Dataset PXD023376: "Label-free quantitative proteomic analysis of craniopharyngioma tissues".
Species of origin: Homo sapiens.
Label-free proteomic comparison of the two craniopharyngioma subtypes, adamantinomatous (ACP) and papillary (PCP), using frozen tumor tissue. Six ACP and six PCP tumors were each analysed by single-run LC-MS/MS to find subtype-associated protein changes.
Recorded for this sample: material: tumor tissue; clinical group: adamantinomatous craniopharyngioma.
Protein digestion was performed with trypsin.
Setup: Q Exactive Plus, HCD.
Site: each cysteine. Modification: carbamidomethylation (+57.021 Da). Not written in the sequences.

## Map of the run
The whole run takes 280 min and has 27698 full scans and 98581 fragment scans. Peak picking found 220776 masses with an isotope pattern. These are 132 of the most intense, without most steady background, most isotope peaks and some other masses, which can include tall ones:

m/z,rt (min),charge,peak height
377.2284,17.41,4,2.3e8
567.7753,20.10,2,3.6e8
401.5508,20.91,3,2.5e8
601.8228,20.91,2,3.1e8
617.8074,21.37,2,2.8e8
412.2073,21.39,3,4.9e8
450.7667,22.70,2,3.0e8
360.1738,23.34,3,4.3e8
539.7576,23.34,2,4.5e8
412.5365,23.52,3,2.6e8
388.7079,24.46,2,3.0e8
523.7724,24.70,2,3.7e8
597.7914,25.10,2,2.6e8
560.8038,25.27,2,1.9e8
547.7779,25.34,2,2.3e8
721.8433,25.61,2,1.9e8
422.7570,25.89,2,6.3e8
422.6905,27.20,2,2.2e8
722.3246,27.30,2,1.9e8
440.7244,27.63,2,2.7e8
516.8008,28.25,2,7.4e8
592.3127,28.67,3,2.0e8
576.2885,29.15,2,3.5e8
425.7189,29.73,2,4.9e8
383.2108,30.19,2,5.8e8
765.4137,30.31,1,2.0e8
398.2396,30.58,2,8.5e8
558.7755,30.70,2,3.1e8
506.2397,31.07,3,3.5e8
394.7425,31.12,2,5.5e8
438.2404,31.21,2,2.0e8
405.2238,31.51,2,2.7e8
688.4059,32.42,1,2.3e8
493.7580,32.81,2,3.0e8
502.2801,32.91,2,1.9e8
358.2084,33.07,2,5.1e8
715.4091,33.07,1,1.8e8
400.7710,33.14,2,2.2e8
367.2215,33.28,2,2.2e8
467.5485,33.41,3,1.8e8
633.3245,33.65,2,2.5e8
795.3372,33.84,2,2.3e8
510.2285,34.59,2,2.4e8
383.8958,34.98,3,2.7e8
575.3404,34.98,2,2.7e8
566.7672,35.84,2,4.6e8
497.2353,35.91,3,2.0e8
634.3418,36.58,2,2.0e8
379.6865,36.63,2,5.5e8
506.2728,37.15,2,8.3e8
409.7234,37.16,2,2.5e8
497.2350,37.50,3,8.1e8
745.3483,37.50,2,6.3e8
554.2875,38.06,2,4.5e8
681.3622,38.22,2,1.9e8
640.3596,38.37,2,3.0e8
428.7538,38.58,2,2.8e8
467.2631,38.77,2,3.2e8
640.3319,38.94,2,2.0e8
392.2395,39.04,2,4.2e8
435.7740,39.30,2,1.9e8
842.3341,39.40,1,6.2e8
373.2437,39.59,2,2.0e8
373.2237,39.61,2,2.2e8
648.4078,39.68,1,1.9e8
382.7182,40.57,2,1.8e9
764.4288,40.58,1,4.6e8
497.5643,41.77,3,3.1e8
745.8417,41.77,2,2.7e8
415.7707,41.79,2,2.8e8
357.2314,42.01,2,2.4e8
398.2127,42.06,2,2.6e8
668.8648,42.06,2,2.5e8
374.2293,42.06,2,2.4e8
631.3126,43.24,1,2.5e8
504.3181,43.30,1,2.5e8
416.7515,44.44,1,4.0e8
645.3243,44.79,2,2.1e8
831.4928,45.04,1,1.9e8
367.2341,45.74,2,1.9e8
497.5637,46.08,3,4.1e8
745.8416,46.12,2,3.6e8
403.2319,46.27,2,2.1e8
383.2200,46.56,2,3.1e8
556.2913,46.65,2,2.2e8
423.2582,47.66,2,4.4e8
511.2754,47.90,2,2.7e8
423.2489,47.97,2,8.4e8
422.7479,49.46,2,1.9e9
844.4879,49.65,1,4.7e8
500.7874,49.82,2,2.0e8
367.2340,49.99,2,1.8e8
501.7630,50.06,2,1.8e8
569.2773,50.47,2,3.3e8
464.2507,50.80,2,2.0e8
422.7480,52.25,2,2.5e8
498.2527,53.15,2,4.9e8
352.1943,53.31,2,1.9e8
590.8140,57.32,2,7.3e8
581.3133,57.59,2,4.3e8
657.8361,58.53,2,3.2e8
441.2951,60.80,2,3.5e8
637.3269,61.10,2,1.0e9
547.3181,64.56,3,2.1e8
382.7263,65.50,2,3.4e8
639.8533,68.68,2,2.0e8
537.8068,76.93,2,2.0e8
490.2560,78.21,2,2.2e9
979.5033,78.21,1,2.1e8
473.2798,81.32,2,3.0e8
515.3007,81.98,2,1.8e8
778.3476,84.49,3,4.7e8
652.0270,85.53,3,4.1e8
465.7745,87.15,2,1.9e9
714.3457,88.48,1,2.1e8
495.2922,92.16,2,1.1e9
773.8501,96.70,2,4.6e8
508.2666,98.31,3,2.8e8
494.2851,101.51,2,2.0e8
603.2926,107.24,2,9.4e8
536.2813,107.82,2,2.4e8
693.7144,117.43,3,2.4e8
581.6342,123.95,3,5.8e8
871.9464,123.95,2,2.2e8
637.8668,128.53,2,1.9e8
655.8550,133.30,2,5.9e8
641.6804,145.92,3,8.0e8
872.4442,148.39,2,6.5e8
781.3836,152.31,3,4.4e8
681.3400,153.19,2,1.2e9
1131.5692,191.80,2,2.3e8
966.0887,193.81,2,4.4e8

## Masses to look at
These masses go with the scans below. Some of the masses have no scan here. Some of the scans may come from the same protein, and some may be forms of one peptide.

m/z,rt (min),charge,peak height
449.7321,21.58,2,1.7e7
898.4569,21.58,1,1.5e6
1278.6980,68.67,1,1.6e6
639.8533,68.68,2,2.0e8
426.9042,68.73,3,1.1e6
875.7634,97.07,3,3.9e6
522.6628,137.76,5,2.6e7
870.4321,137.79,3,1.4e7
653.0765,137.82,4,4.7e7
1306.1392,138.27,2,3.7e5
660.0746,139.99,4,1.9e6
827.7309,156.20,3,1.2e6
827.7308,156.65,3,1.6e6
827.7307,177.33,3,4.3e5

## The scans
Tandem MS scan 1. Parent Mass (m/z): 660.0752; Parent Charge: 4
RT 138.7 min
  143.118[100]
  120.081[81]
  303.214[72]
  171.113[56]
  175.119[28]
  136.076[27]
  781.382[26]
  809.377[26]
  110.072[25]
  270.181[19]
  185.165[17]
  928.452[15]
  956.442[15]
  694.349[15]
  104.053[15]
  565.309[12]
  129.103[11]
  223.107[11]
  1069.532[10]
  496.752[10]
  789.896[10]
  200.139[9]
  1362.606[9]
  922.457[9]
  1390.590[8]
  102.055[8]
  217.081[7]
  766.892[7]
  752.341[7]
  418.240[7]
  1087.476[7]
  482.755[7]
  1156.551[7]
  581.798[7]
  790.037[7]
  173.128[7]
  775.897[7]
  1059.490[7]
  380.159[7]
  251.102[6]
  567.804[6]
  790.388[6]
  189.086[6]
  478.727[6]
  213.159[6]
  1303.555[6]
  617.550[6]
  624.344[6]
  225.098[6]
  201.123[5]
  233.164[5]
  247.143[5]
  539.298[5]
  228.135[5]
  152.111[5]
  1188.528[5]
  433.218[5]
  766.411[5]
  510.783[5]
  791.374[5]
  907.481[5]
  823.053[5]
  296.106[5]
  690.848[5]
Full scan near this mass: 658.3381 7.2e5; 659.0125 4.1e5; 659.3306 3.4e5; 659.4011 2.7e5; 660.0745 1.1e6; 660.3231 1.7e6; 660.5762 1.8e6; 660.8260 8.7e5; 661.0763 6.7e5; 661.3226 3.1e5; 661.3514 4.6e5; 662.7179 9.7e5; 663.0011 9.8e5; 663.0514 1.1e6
Labelled peaks: 175.119 is y1+; 303.214 is y2+; 152.111 is y2++; 418.240 is y3+; 565.309 is y4+; 694.349 is y5+; 781.382 is y6+; 928.452 is y7+; 1059.490 is y8+; 1188.528 is y9+; 1303.555 is y10+; 1390.590 is y11+; 752.341 is y12++; 790.037 is y19+++; 823.053 is y20+++; 617.550 is y20++++; 171.113 is b2+; 270.181 is b3+; 510.783 is b9++; 567.804 is b10++; 624.344 is b11++; 789.896 is b14++; 143.118 is a2+; 173.128 is internal LS-CO; 185.165 is internal VL-CO; 189.086 is internal SE-CO; 200.139 is internal NL-CO; 201.123 is internal LS; 213.159 is internal VL; 217.081 is internal SE; 225.098 is internal SH; 228.135 is internal NL; 102.055 is imm(E); 104.053 is imm(M); 110.072 is imm(H); 120.081 is imm(F); 136.076 is imm(Y)
First choice: AVVLSHYIHNLSS(+27.99)EMFSEFDKR
Conf.: more likely than not
Close rivals: AVVLSHYIHNLS(+27.99)SEMFSEFDKR (less likely); AVVLSHYIHNLSSEMFS(+27.99)EFDKR (less likely)
Protein: Prolactin (PRL, P01236)

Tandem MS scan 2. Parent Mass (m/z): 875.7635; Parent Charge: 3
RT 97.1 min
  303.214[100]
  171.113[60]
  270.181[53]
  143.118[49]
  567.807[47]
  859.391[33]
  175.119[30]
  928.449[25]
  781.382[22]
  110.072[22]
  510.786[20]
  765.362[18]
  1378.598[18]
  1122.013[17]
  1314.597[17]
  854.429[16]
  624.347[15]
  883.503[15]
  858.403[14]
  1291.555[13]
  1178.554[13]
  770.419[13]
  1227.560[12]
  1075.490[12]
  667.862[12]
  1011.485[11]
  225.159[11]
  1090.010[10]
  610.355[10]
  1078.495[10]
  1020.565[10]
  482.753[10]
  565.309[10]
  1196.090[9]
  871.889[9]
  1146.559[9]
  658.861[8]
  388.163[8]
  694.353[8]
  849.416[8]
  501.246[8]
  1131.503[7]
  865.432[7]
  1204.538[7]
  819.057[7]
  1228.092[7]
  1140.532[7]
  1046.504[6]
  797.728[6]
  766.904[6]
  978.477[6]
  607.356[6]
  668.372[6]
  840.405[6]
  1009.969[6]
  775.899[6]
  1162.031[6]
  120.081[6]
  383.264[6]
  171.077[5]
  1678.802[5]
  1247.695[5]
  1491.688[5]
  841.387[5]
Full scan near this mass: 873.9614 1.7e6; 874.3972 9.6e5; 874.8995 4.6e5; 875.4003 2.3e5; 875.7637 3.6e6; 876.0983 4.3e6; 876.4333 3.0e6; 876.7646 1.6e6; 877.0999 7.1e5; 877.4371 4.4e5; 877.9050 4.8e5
Labelled peaks: 175.119 is y1+; 303.214 is y2+; 565.309 is y4+; 694.353 is y5+; 781.382 is y6+; 928.449 is y7+; 1075.490 is y8+; 1204.538 is y9+; 1291.555 is y10+; 1378.598 is y11+; 1491.688 is y12+; 871.889 is y14++; 1009.969 is y16++; 1078.495 is y17++; 1122.013 is y18++; 1178.554 is y19++; 1228.092 is y20++; 819.057 is y20+++; 171.113 is b2+; 270.181 is b3+; 383.264 is b4+; 607.356 is b6+; 770.419 is b7+; 883.503 is b8+; 1020.565 is b9+; 510.786 is b9++; 567.807 is b10++; 1247.695 is b11+; 624.347 is b11++; 667.862 is b12++; 775.899 is b14++; 849.416 is b15++; 1162.031 is b20++; 1011.485 is y8-CH4SO+; 1140.532 is y9-CH4SO+; 1227.560 is y10-CH4SO+; 1314.597 is y11-CH4SO+; 1046.504 is y17-CH4SO++; 1090.010 is y18-CH4SO++; 1146.559 is y19-CH4SO++; 1196.090 is y20-CH4SO++; 658.861 is b12-H2O++; 766.904 is b14-H2O++; 840.405 is b15-H2O++; 143.118 is a2+; 854.429 is parent-CH4SO+++; 388.163 is internal SHY; 501.246 is internal LSHY; 110.072 is imm(H); 120.081 is imm(F)
First choice: AVVLSHYIHNLSSEM(+15.99)FSEFDKR
Conf.: almost certain
Protein: Prolactin (PRL, P01236)

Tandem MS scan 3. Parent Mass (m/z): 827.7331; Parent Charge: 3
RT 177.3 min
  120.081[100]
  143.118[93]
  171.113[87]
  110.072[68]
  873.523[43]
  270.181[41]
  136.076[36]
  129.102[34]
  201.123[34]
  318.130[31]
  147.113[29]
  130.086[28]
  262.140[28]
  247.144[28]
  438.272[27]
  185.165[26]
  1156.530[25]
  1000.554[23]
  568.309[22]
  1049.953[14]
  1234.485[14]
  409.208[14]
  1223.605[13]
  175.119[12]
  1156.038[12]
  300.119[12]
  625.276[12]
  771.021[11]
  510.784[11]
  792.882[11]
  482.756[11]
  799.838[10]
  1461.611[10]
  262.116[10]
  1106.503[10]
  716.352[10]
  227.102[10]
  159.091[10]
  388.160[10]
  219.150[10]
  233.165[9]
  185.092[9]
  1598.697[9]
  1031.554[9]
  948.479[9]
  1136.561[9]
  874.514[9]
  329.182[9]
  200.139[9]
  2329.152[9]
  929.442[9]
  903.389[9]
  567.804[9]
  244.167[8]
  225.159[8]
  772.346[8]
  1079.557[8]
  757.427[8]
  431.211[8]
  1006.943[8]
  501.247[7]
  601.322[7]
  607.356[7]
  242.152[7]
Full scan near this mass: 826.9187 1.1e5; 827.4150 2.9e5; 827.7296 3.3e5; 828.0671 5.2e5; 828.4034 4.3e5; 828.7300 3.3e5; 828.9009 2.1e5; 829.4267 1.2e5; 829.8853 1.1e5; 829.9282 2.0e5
Labelled peaks: 147.113 is y1+; 262.140 is y2+; 409.208 is y3+; 625.276 is y5+; 772.346 is y6+; 903.389 is y7+; 1234.485 is y10+; 1461.611 is y12+; 1598.697 is y13+; 799.838 is y13++; 1049.953 is y17++; 1106.503 is y18++; 1156.038 is y19++; 171.113 is b2+; 270.181 is b3+; 607.356 is b6+; 510.784 is b9++; 567.804 is b10++; 129.102 is y1-H2O+; 130.086 is y1-NH3+; 143.118 is a2+; 201.123 is internal LS; 388.160 is internal SHY; 501.247 is internal LSHY; 110.072 is imm(H); 120.081 is imm(F); 136.076 is imm(Y); 1156.530 is y19++ isotope
First choice: AVVLSHYIHNLSS(+27.99)EMFSEFDK
Conf.: about even
Close rivals: AVVLSHYIHNLS(+27.99)SEMFSEFDK (about even)
Protein: Prolactin (PRL, P01236)

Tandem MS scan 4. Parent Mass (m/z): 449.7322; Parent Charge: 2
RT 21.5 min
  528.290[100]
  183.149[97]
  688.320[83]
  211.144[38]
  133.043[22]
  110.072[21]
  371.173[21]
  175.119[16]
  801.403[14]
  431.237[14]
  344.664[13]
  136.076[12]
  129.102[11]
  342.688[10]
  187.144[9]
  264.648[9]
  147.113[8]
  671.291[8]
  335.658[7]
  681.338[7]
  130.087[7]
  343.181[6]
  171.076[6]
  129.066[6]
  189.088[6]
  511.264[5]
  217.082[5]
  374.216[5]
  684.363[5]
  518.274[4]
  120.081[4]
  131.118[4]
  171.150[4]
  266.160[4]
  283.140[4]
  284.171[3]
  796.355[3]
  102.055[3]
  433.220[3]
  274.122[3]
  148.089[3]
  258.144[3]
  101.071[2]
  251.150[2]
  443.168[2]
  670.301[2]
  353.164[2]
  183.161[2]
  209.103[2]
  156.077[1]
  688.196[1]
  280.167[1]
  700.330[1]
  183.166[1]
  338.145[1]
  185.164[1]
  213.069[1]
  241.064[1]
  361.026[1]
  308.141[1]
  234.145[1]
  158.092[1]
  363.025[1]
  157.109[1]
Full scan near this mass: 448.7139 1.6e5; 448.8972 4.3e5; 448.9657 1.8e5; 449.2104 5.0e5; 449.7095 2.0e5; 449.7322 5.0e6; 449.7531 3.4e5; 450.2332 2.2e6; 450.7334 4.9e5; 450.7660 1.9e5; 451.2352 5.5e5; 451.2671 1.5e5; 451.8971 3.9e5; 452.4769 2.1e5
Labelled peaks: 175.119 is y1+; 374.216 is y4+; 431.237 is y5+; 528.290 is y6+; 264.648 is y6++; 688.320 is y7+; 344.664 is y7++; 801.403 is y8+; 211.144 is b2+; 371.173 is b3+; 157.109 is y1-H2O+; 158.092 is y1-NH3+; 511.264 is y6-NH3+; 671.291 is y7-NH3+; 353.164 is b3-H2O+; 183.149 is a2+; 343.181 is a3+; 101.071 is internal GA-CO; 129.066 is internal GA; 274.122 is internal IC; 283.140 is internal PGGA; 133.043 is imm(C(cam))
First choice: PICPGGAAR
Conf.: almost certain
Protein: Prolactin (PRL, P01236)

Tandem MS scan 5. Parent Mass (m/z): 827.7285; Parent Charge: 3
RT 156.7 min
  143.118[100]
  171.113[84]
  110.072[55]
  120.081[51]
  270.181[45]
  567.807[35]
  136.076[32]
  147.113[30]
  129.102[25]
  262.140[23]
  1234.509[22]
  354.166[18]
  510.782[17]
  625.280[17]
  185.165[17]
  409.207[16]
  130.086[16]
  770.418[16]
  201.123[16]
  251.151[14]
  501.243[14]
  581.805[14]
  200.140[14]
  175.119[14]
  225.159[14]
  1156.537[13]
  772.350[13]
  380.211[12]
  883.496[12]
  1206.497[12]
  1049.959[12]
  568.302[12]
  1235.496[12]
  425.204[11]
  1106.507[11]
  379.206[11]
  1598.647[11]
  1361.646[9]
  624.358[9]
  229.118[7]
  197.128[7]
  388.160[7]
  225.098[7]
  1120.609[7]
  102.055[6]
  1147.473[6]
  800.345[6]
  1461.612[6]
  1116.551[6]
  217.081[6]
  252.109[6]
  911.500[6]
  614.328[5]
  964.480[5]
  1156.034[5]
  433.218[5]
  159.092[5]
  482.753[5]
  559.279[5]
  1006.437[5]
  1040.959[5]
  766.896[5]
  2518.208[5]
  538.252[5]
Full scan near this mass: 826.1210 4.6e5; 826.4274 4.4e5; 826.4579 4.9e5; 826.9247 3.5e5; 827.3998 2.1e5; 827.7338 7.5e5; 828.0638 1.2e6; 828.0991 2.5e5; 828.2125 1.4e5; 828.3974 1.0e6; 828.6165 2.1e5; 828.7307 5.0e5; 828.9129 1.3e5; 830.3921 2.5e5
Compared with scan 2, the neutral mass is about 144.10 Da lighter. Shared peaks include scan 2's b2+, b3+, b7+, b8+, b9++, b10++ and b11++. Moved by the same mass, divided by the ion's charge: that scan's y10+ to 1147.473 (y9+ here), y11+ to 1234.509 (y10+ here), y17++ to 1006.437 (y16++ here), y18++ to 1049.959 (y17++ here), y19++ to 1106.507 (y18++ here).
Labelled peaks: 147.113 is y1+; 262.140 is y2+; 409.207 is y3+; 538.252 is y4+; 625.280 is y5+; 772.350 is y6+; 1147.473 is y9+; 1234.509 is y10+; 1461.612 is y12+; 1006.437 is y16++; 1049.959 is y17++; 1106.507 is y18++; 1156.034 is y19++; 171.113 is b2+; 270.181 is b3+; 770.418 is b7+; 883.496 is b8+; 510.782 is b9++; 567.807 is b10++; 624.358 is b11++; 129.102 is y1-H2O+; 130.086 is y1-NH3+; 1040.959 is y17-H2O++; 143.118 is a2+; 201.123 is internal LS; 217.081 is internal SE; 225.098 is internal SH; 251.151 is internal IH; 252.109 is internal HN; 388.160 is internal SHY; 501.243 is internal LSHY; 102.055 is imm(E); 110.072 is imm(H); 120.081 is imm(F); 136.076 is imm(Y); 1156.537 is y19++ isotope
First choice: AVVLSHYIHNLSS(+27.99)EMFSEFDK
Conf.: more likely than not
Close rivals: AVVLSHYIHNLS(+27.99)SEMFSEFDK (less likely)
Protein: Prolactin (PRL, P01236)

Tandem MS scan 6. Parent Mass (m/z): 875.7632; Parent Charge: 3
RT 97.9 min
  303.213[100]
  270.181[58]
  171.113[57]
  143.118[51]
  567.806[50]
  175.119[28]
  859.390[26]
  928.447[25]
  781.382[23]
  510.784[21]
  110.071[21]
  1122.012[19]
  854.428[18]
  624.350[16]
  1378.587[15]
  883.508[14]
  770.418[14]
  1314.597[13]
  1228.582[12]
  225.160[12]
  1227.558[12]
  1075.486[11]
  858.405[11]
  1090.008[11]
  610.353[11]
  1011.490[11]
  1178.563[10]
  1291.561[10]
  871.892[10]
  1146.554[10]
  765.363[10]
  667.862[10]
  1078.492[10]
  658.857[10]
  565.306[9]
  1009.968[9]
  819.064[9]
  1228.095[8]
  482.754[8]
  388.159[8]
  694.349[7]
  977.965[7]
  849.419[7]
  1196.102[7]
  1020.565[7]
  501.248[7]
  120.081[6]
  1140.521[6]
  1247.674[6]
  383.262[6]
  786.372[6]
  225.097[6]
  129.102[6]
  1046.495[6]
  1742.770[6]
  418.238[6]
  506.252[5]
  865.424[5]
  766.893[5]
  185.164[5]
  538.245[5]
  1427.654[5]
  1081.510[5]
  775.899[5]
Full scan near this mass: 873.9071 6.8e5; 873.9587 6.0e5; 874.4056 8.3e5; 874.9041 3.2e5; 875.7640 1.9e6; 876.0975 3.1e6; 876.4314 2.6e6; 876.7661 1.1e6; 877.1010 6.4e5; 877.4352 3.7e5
Same precursor as scan 2. The peaks in common include scan 2's y11+, y14++, y16++, y17++, y18++, y19++, y20++ and y20+++.
Labelled peaks: 175.119 is y1+; 303.213 is y2+; 418.238 is y3+; 565.306 is y4+; 694.349 is y5+; 781.382 is y6+; 928.447 is y7+; 1075.486 is y8+; 538.245 is y8++; 1291.561 is y10+; 1378.587 is y11+; 1742.770 is y14+; 871.892 is y14++; 1009.968 is y16++; 1078.492 is y17++; 1122.012 is y18++; 1178.563 is y19++; 1228.095 is y20++; 819.064 is y20+++; 171.113 is b2+; 270.181 is b3+; 383.262 is b4+; 770.418 is b7+; 883.508 is b8+; 1020.565 is b9+; 510.784 is b9++; 567.806 is b10++; 1247.674 is b11+; 624.350 is b11++; 667.862 is b12++; 775.899 is b14++; 849.419 is b15++; 1011.490 is y8-CH4SO+; 1227.558 is y10-CH4SO+; 1314.597 is y11-CH4SO+; 977.965 is y16-CH4SO++; 1046.495 is y17-CH4SO++; 1090.008 is y18-CH4SO++; 1146.554 is y19-CH4SO++; 658.857 is b12-H2O++; 766.893 is b14-H2O++; 143.118 is a2+; 854.428 is parent-CH4SO+++; 225.097 is internal SH; 388.159 is internal SHY; 501.248 is internal LSHY; 110.071 is imm(H); 120.081 is imm(F)
First choice: AVVLSHYIHNLSSEM(+15.99)FSEFDKR
Conf.: almost certain
Protein: Prolactin (PRL, P01236)

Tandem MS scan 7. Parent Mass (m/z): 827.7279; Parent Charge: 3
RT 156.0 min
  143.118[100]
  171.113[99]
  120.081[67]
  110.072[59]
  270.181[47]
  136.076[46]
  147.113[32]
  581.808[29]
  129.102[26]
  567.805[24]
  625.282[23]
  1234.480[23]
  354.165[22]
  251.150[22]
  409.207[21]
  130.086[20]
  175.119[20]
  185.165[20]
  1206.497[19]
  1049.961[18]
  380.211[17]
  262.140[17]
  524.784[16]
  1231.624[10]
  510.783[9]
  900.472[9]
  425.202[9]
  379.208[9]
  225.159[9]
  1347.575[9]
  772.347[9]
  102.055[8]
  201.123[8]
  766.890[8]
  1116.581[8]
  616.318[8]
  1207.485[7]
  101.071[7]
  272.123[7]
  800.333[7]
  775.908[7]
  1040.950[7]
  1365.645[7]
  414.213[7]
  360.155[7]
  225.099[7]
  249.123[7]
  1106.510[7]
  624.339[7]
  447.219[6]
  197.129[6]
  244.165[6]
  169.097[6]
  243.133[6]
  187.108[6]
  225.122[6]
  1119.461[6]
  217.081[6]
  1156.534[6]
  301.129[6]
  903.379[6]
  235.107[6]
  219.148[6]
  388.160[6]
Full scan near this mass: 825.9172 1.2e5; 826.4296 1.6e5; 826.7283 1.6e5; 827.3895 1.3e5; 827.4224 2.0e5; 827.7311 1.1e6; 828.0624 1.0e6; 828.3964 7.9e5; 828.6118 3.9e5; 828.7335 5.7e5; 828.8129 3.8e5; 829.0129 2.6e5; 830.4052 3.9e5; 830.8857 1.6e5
Compared with scan 6, this peptide measures about 144.11 Da lighter. The peaks in common include that scan's b2+, b3+, b9++ and b10++. Moved by the same mass, divided by the ion's charge: scan 6's y11+ to 1234.480 (y10+ here), y18++ to 1049.961 (y17++ here), y19++ to 1106.510 (y18++ here).
Labelled peaks: 147.113 is y1+; 262.140 is y2+; 409.207 is y3+; 625.282 is y5+; 772.347 is y6+; 1119.461 is y9+; 1234.480 is y10+; 1347.575 is y11+; 1049.961 is y17++; 1106.510 is y18++; 171.113 is b2+; 270.181 is b3+; 510.783 is b9++; 567.805 is b10++; 129.102 is y1-H2O+; 130.086 is y1-NH3+; 1040.950 is y17-H2O++; 1116.581 is b10-H2O+; 143.118 is a2+; 201.123 is internal LS; 217.081 is internal SE; 225.099 is internal SH; 235.107 is internal FS; 251.150 is internal IH; 301.129 is internal HY; 388.160 is internal SHY; 414.213 is internal HYI; 102.055 is imm(E); 110.072 is imm(H); 120.081 is imm(F); 136.076 is imm(Y)
First choice: AVVLSHYIHNLS(+27.99)SEMFSEFDK
Conf.: more likely than not
Close rivals: AVVLSHYIHNLSS(+27.99)EMFSEFDK (less likely)
Protein: Prolactin (PRL, P01236)

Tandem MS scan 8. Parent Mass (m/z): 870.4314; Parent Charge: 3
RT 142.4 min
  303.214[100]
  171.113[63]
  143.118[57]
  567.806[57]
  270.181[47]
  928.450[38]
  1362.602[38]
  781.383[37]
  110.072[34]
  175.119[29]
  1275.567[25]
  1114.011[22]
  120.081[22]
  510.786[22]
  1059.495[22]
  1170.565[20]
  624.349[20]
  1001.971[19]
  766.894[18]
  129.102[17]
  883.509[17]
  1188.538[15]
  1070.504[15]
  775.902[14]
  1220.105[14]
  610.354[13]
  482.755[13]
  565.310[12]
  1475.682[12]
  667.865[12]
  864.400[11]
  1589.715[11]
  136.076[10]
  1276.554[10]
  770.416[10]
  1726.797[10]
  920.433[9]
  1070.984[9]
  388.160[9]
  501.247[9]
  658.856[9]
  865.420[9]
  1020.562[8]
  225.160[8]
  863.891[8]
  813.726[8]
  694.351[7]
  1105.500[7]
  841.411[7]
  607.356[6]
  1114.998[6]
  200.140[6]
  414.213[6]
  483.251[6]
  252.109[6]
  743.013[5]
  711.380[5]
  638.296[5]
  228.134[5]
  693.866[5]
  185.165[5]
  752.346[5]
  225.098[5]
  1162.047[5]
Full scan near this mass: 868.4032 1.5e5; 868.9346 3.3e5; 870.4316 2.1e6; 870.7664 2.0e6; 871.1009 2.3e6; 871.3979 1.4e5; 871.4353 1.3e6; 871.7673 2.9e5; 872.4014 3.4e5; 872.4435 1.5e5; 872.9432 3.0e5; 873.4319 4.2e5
Compared with scan 6, the neutral mass is about 16.00 Da lighter. The peaks in common include that scan's b12++, b14++, y1+, y2+, y4+, y5+, y6+ and y7+. Shifted by that mass, divided by the ion's charge: that scan's b15++ to 841.411, y8+ to 1059.495, y10+ to 1275.567, y11+ to 1362.602, y14+ to 1726.797.
Labelled peaks: 175.119 is y1+; 303.214 is y2+; 565.310 is y4+; 694.351 is y5+; 781.383 is y6+; 928.450 is y7+; 1059.495 is y8+; 1188.538 is y9+; 1275.567 is y10+; 1362.602 is y11+; 1475.682 is y12+; 1589.715 is y13+; 1726.797 is y14+; 863.891 is y14++; 920.433 is y15++; 1001.971 is y16++; 1070.504 is y17++; 1114.011 is y18++; 1170.565 is y19++; 1220.105 is y20++; 813.726 is y20+++; 171.113 is b2+; 270.181 is b3+; 607.356 is b6+; 770.416 is b7+; 883.509 is b8+; 1020.562 is b9+; 510.786 is b9++; 567.806 is b10++; 624.349 is b11++; 667.865 is b12++; 711.380 is b13++; 775.902 is b14++; 841.411 is b15++; 1105.500 is y18-NH3++; 1162.047 is y19-NH3++; 658.856 is b12-H2O++; 766.894 is b14-H2O++; 143.118 is a2+; 200.140 is internal NL-CO; 225.098 is internal SH; 228.134 is internal NL; 252.109 is internal HN; 388.160 is internal SHY; 414.213 is internal HYI; 501.247 is internal LSHY; 110.072 is imm(H); 120.081 is imm(F); 136.076 is imm(Y); 864.400 is y14++ isotope
First choice: AVVLSHYIHNLSSEMFSEFDKR
Conf.: almost certain
Protein: Prolactin (PRL, P01236)

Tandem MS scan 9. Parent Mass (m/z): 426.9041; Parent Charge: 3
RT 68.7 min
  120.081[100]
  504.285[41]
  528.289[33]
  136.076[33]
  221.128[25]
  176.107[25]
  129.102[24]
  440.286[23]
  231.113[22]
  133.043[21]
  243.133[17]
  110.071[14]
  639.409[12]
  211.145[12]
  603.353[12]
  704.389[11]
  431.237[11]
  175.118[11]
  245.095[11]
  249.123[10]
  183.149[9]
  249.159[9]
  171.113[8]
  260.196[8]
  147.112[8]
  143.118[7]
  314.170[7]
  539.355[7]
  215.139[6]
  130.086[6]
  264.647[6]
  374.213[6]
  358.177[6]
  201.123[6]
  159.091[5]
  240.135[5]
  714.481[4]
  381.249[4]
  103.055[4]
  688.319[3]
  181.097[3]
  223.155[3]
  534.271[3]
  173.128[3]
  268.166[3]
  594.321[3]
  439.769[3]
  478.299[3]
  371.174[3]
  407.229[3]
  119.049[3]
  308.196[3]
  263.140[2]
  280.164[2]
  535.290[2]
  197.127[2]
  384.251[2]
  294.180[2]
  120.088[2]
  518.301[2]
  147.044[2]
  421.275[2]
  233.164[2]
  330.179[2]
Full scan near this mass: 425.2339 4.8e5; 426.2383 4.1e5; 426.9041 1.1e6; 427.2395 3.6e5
Relative to scan 4, the neutral mass is about 380.24 Da heavier. Recurring here: that scan's y1+, y4+, y5+, y6+, y6++ and y7+.
Labelled peaks: 175.118 is y1+; 374.213 is y4+; 431.237 is y5+; 528.289 is y6+; 264.647 is y6++; 688.319 is y7+; 171.113 is b2+; 268.166 is b3+; 381.249 is b4+; 478.299 is b5+; 143.118 is a2+; 133.043 is imm(C(cam))
First choice: VAPLPICPGGAAR
Conf.: highly likely
Protein: Prolactin (PRL, P01236)

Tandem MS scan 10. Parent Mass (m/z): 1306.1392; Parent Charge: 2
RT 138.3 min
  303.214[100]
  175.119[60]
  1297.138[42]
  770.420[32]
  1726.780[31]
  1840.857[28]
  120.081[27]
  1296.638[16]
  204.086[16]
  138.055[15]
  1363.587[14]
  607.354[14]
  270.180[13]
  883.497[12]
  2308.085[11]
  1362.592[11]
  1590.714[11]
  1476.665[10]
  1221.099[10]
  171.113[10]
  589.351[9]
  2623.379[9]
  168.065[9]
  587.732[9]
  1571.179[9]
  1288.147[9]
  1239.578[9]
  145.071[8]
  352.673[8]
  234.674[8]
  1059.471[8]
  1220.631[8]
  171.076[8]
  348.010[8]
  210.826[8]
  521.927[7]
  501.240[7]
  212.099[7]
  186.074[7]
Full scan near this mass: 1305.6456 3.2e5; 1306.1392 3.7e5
Labelled peaks: 175.119 is y1+; 303.214 is y2+; 1362.592 is y11+; 1590.714 is y13+; 1840.857 is y15+; 171.113 is b2+; 270.180 is b3+; 607.354 is b6+; 770.420 is b7+; 883.497 is b8+; 2308.085 is b20+; 589.351 is b6-H2O+; 1296.638 is parent-H2O++; 1297.138 is parent-NH3++; 120.081 is imm(F); 1363.587 is y11+ isotope
First choice: AVVLSHYIHN(+0.98)LSSEMFSEFDKR with an M+1 precursor
Conf.: more likely than not
Close rivals: AVVLSHYIHNLSSEMFSEFDKR with an M+2 precursor (less likely)
Protein: Prolactin (PRL, P01236)

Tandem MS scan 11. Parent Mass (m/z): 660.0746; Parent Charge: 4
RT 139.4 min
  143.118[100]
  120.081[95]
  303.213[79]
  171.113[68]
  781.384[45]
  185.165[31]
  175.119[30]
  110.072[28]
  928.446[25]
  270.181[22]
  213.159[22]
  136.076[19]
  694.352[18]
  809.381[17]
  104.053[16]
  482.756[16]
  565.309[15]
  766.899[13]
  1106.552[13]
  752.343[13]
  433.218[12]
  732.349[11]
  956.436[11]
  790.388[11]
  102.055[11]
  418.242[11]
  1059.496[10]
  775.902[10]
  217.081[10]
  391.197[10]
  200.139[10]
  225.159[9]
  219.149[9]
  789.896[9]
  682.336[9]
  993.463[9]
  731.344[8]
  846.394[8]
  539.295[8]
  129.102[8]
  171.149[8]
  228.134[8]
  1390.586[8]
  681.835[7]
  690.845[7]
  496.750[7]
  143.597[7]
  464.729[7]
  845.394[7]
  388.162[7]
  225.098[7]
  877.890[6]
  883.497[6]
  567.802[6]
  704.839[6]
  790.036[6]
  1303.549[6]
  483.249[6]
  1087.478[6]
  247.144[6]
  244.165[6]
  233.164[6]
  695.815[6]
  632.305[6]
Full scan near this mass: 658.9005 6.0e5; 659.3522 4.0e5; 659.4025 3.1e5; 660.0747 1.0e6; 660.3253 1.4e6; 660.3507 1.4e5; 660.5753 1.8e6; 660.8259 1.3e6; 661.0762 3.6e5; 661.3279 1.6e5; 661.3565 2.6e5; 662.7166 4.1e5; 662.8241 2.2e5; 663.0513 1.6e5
Against scan 8, the neutral mass is about 28.00 Da heavier. Shared peaks include scan 8's b10++, y1+, y2+, y4+, y5+, y6+, y7+ and y8+. Moved by the same mass, divided by the ion's charge: that scan's b14++ to 789.896, y10+ to 1303.549, y11+ to 1390.586, y14++ to 877.890.
Labelled peaks: 175.119 is y1+; 303.213 is y2+; 418.242 is y3+; 565.309 is y4+; 694.352 is y5+; 781.384 is y6+; 391.197 is y6++; 928.446 is y7+; 464.729 is y7++; 1059.496 is y8+; 1303.549 is y10+; 1390.586 is y11+; 752.343 is y12++; 877.890 is y14++; 790.036 is y19+++; 171.113 is b2+; 270.181 is b3+; 883.497 is b8+; 567.802 is b10++; 789.896 is b14++; 143.597 is y2-NH3++; 143.118 is a2+; 185.165 is internal VL-CO; 200.139 is internal NL-CO; 213.159 is internal VL; 217.081 is internal SE; 225.098 is internal SH; 228.134 is internal NL; 388.162 is internal SHY; 102.055 is imm(E); 104.053 is imm(M); 110.072 is imm(H); 120.081 is imm(F); 136.076 is imm(Y)
First choice: AVVLSHYIHNLSS(+27.99)EMFSEFDKR
Conf.: about even
Close rivals: AVVLSHYIHNLS(+27.99)SEMFSEFDKR (less likely)
Protein: Prolactin (PRL, P01236)

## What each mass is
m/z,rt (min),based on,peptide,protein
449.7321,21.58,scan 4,PICPGGAAR,PRL
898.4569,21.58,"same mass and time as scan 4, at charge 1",PICPGGAAR,PRL
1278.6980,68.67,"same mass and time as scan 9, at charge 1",VAPLPICPGGAAR,PRL
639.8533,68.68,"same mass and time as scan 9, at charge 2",VAPLPICPGGAAR,PRL
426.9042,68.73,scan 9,VAPLPICPGGAAR,PRL
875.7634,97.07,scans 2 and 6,AVVLSHYIHNLSSEM(+15.99)FSEFDKR,PRL
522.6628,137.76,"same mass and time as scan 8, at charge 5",AVVLSHYIHNLSSEMFSEFDKR,PRL
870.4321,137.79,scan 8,AVVLSHYIHNLSSEMFSEFDKR,PRL
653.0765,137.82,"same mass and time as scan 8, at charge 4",AVVLSHYIHNLSSEMFSEFDKR,PRL
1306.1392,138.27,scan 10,AVVLSHYIHN(+0.98)LSSEMFSEFDKR with an M+1 precursor (uncertain),PRL
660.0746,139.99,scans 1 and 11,AVVLSHYIHNLSS(+27.99)EMFSEFDKR (site uncertain),PRL
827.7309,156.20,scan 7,AVVLSHYIHNLS(+27.99)SEMFSEFDK (site uncertain),PRL
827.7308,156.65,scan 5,AVVLSHYIHNLSS(+27.99)EMFSEFDK (site uncertain),PRL
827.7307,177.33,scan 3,AVVLSHYIHNLSS(+27.99)EMFSEFDK (site uncertain),PRL

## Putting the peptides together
- Scans 1, 2, 3, 4, 5, 6, 7, 8, 9, 10 and 11: 4 peptides of Prolactin (PRL, P01236). These scans cover residues 26-38 and 50-71 of its 227 residues.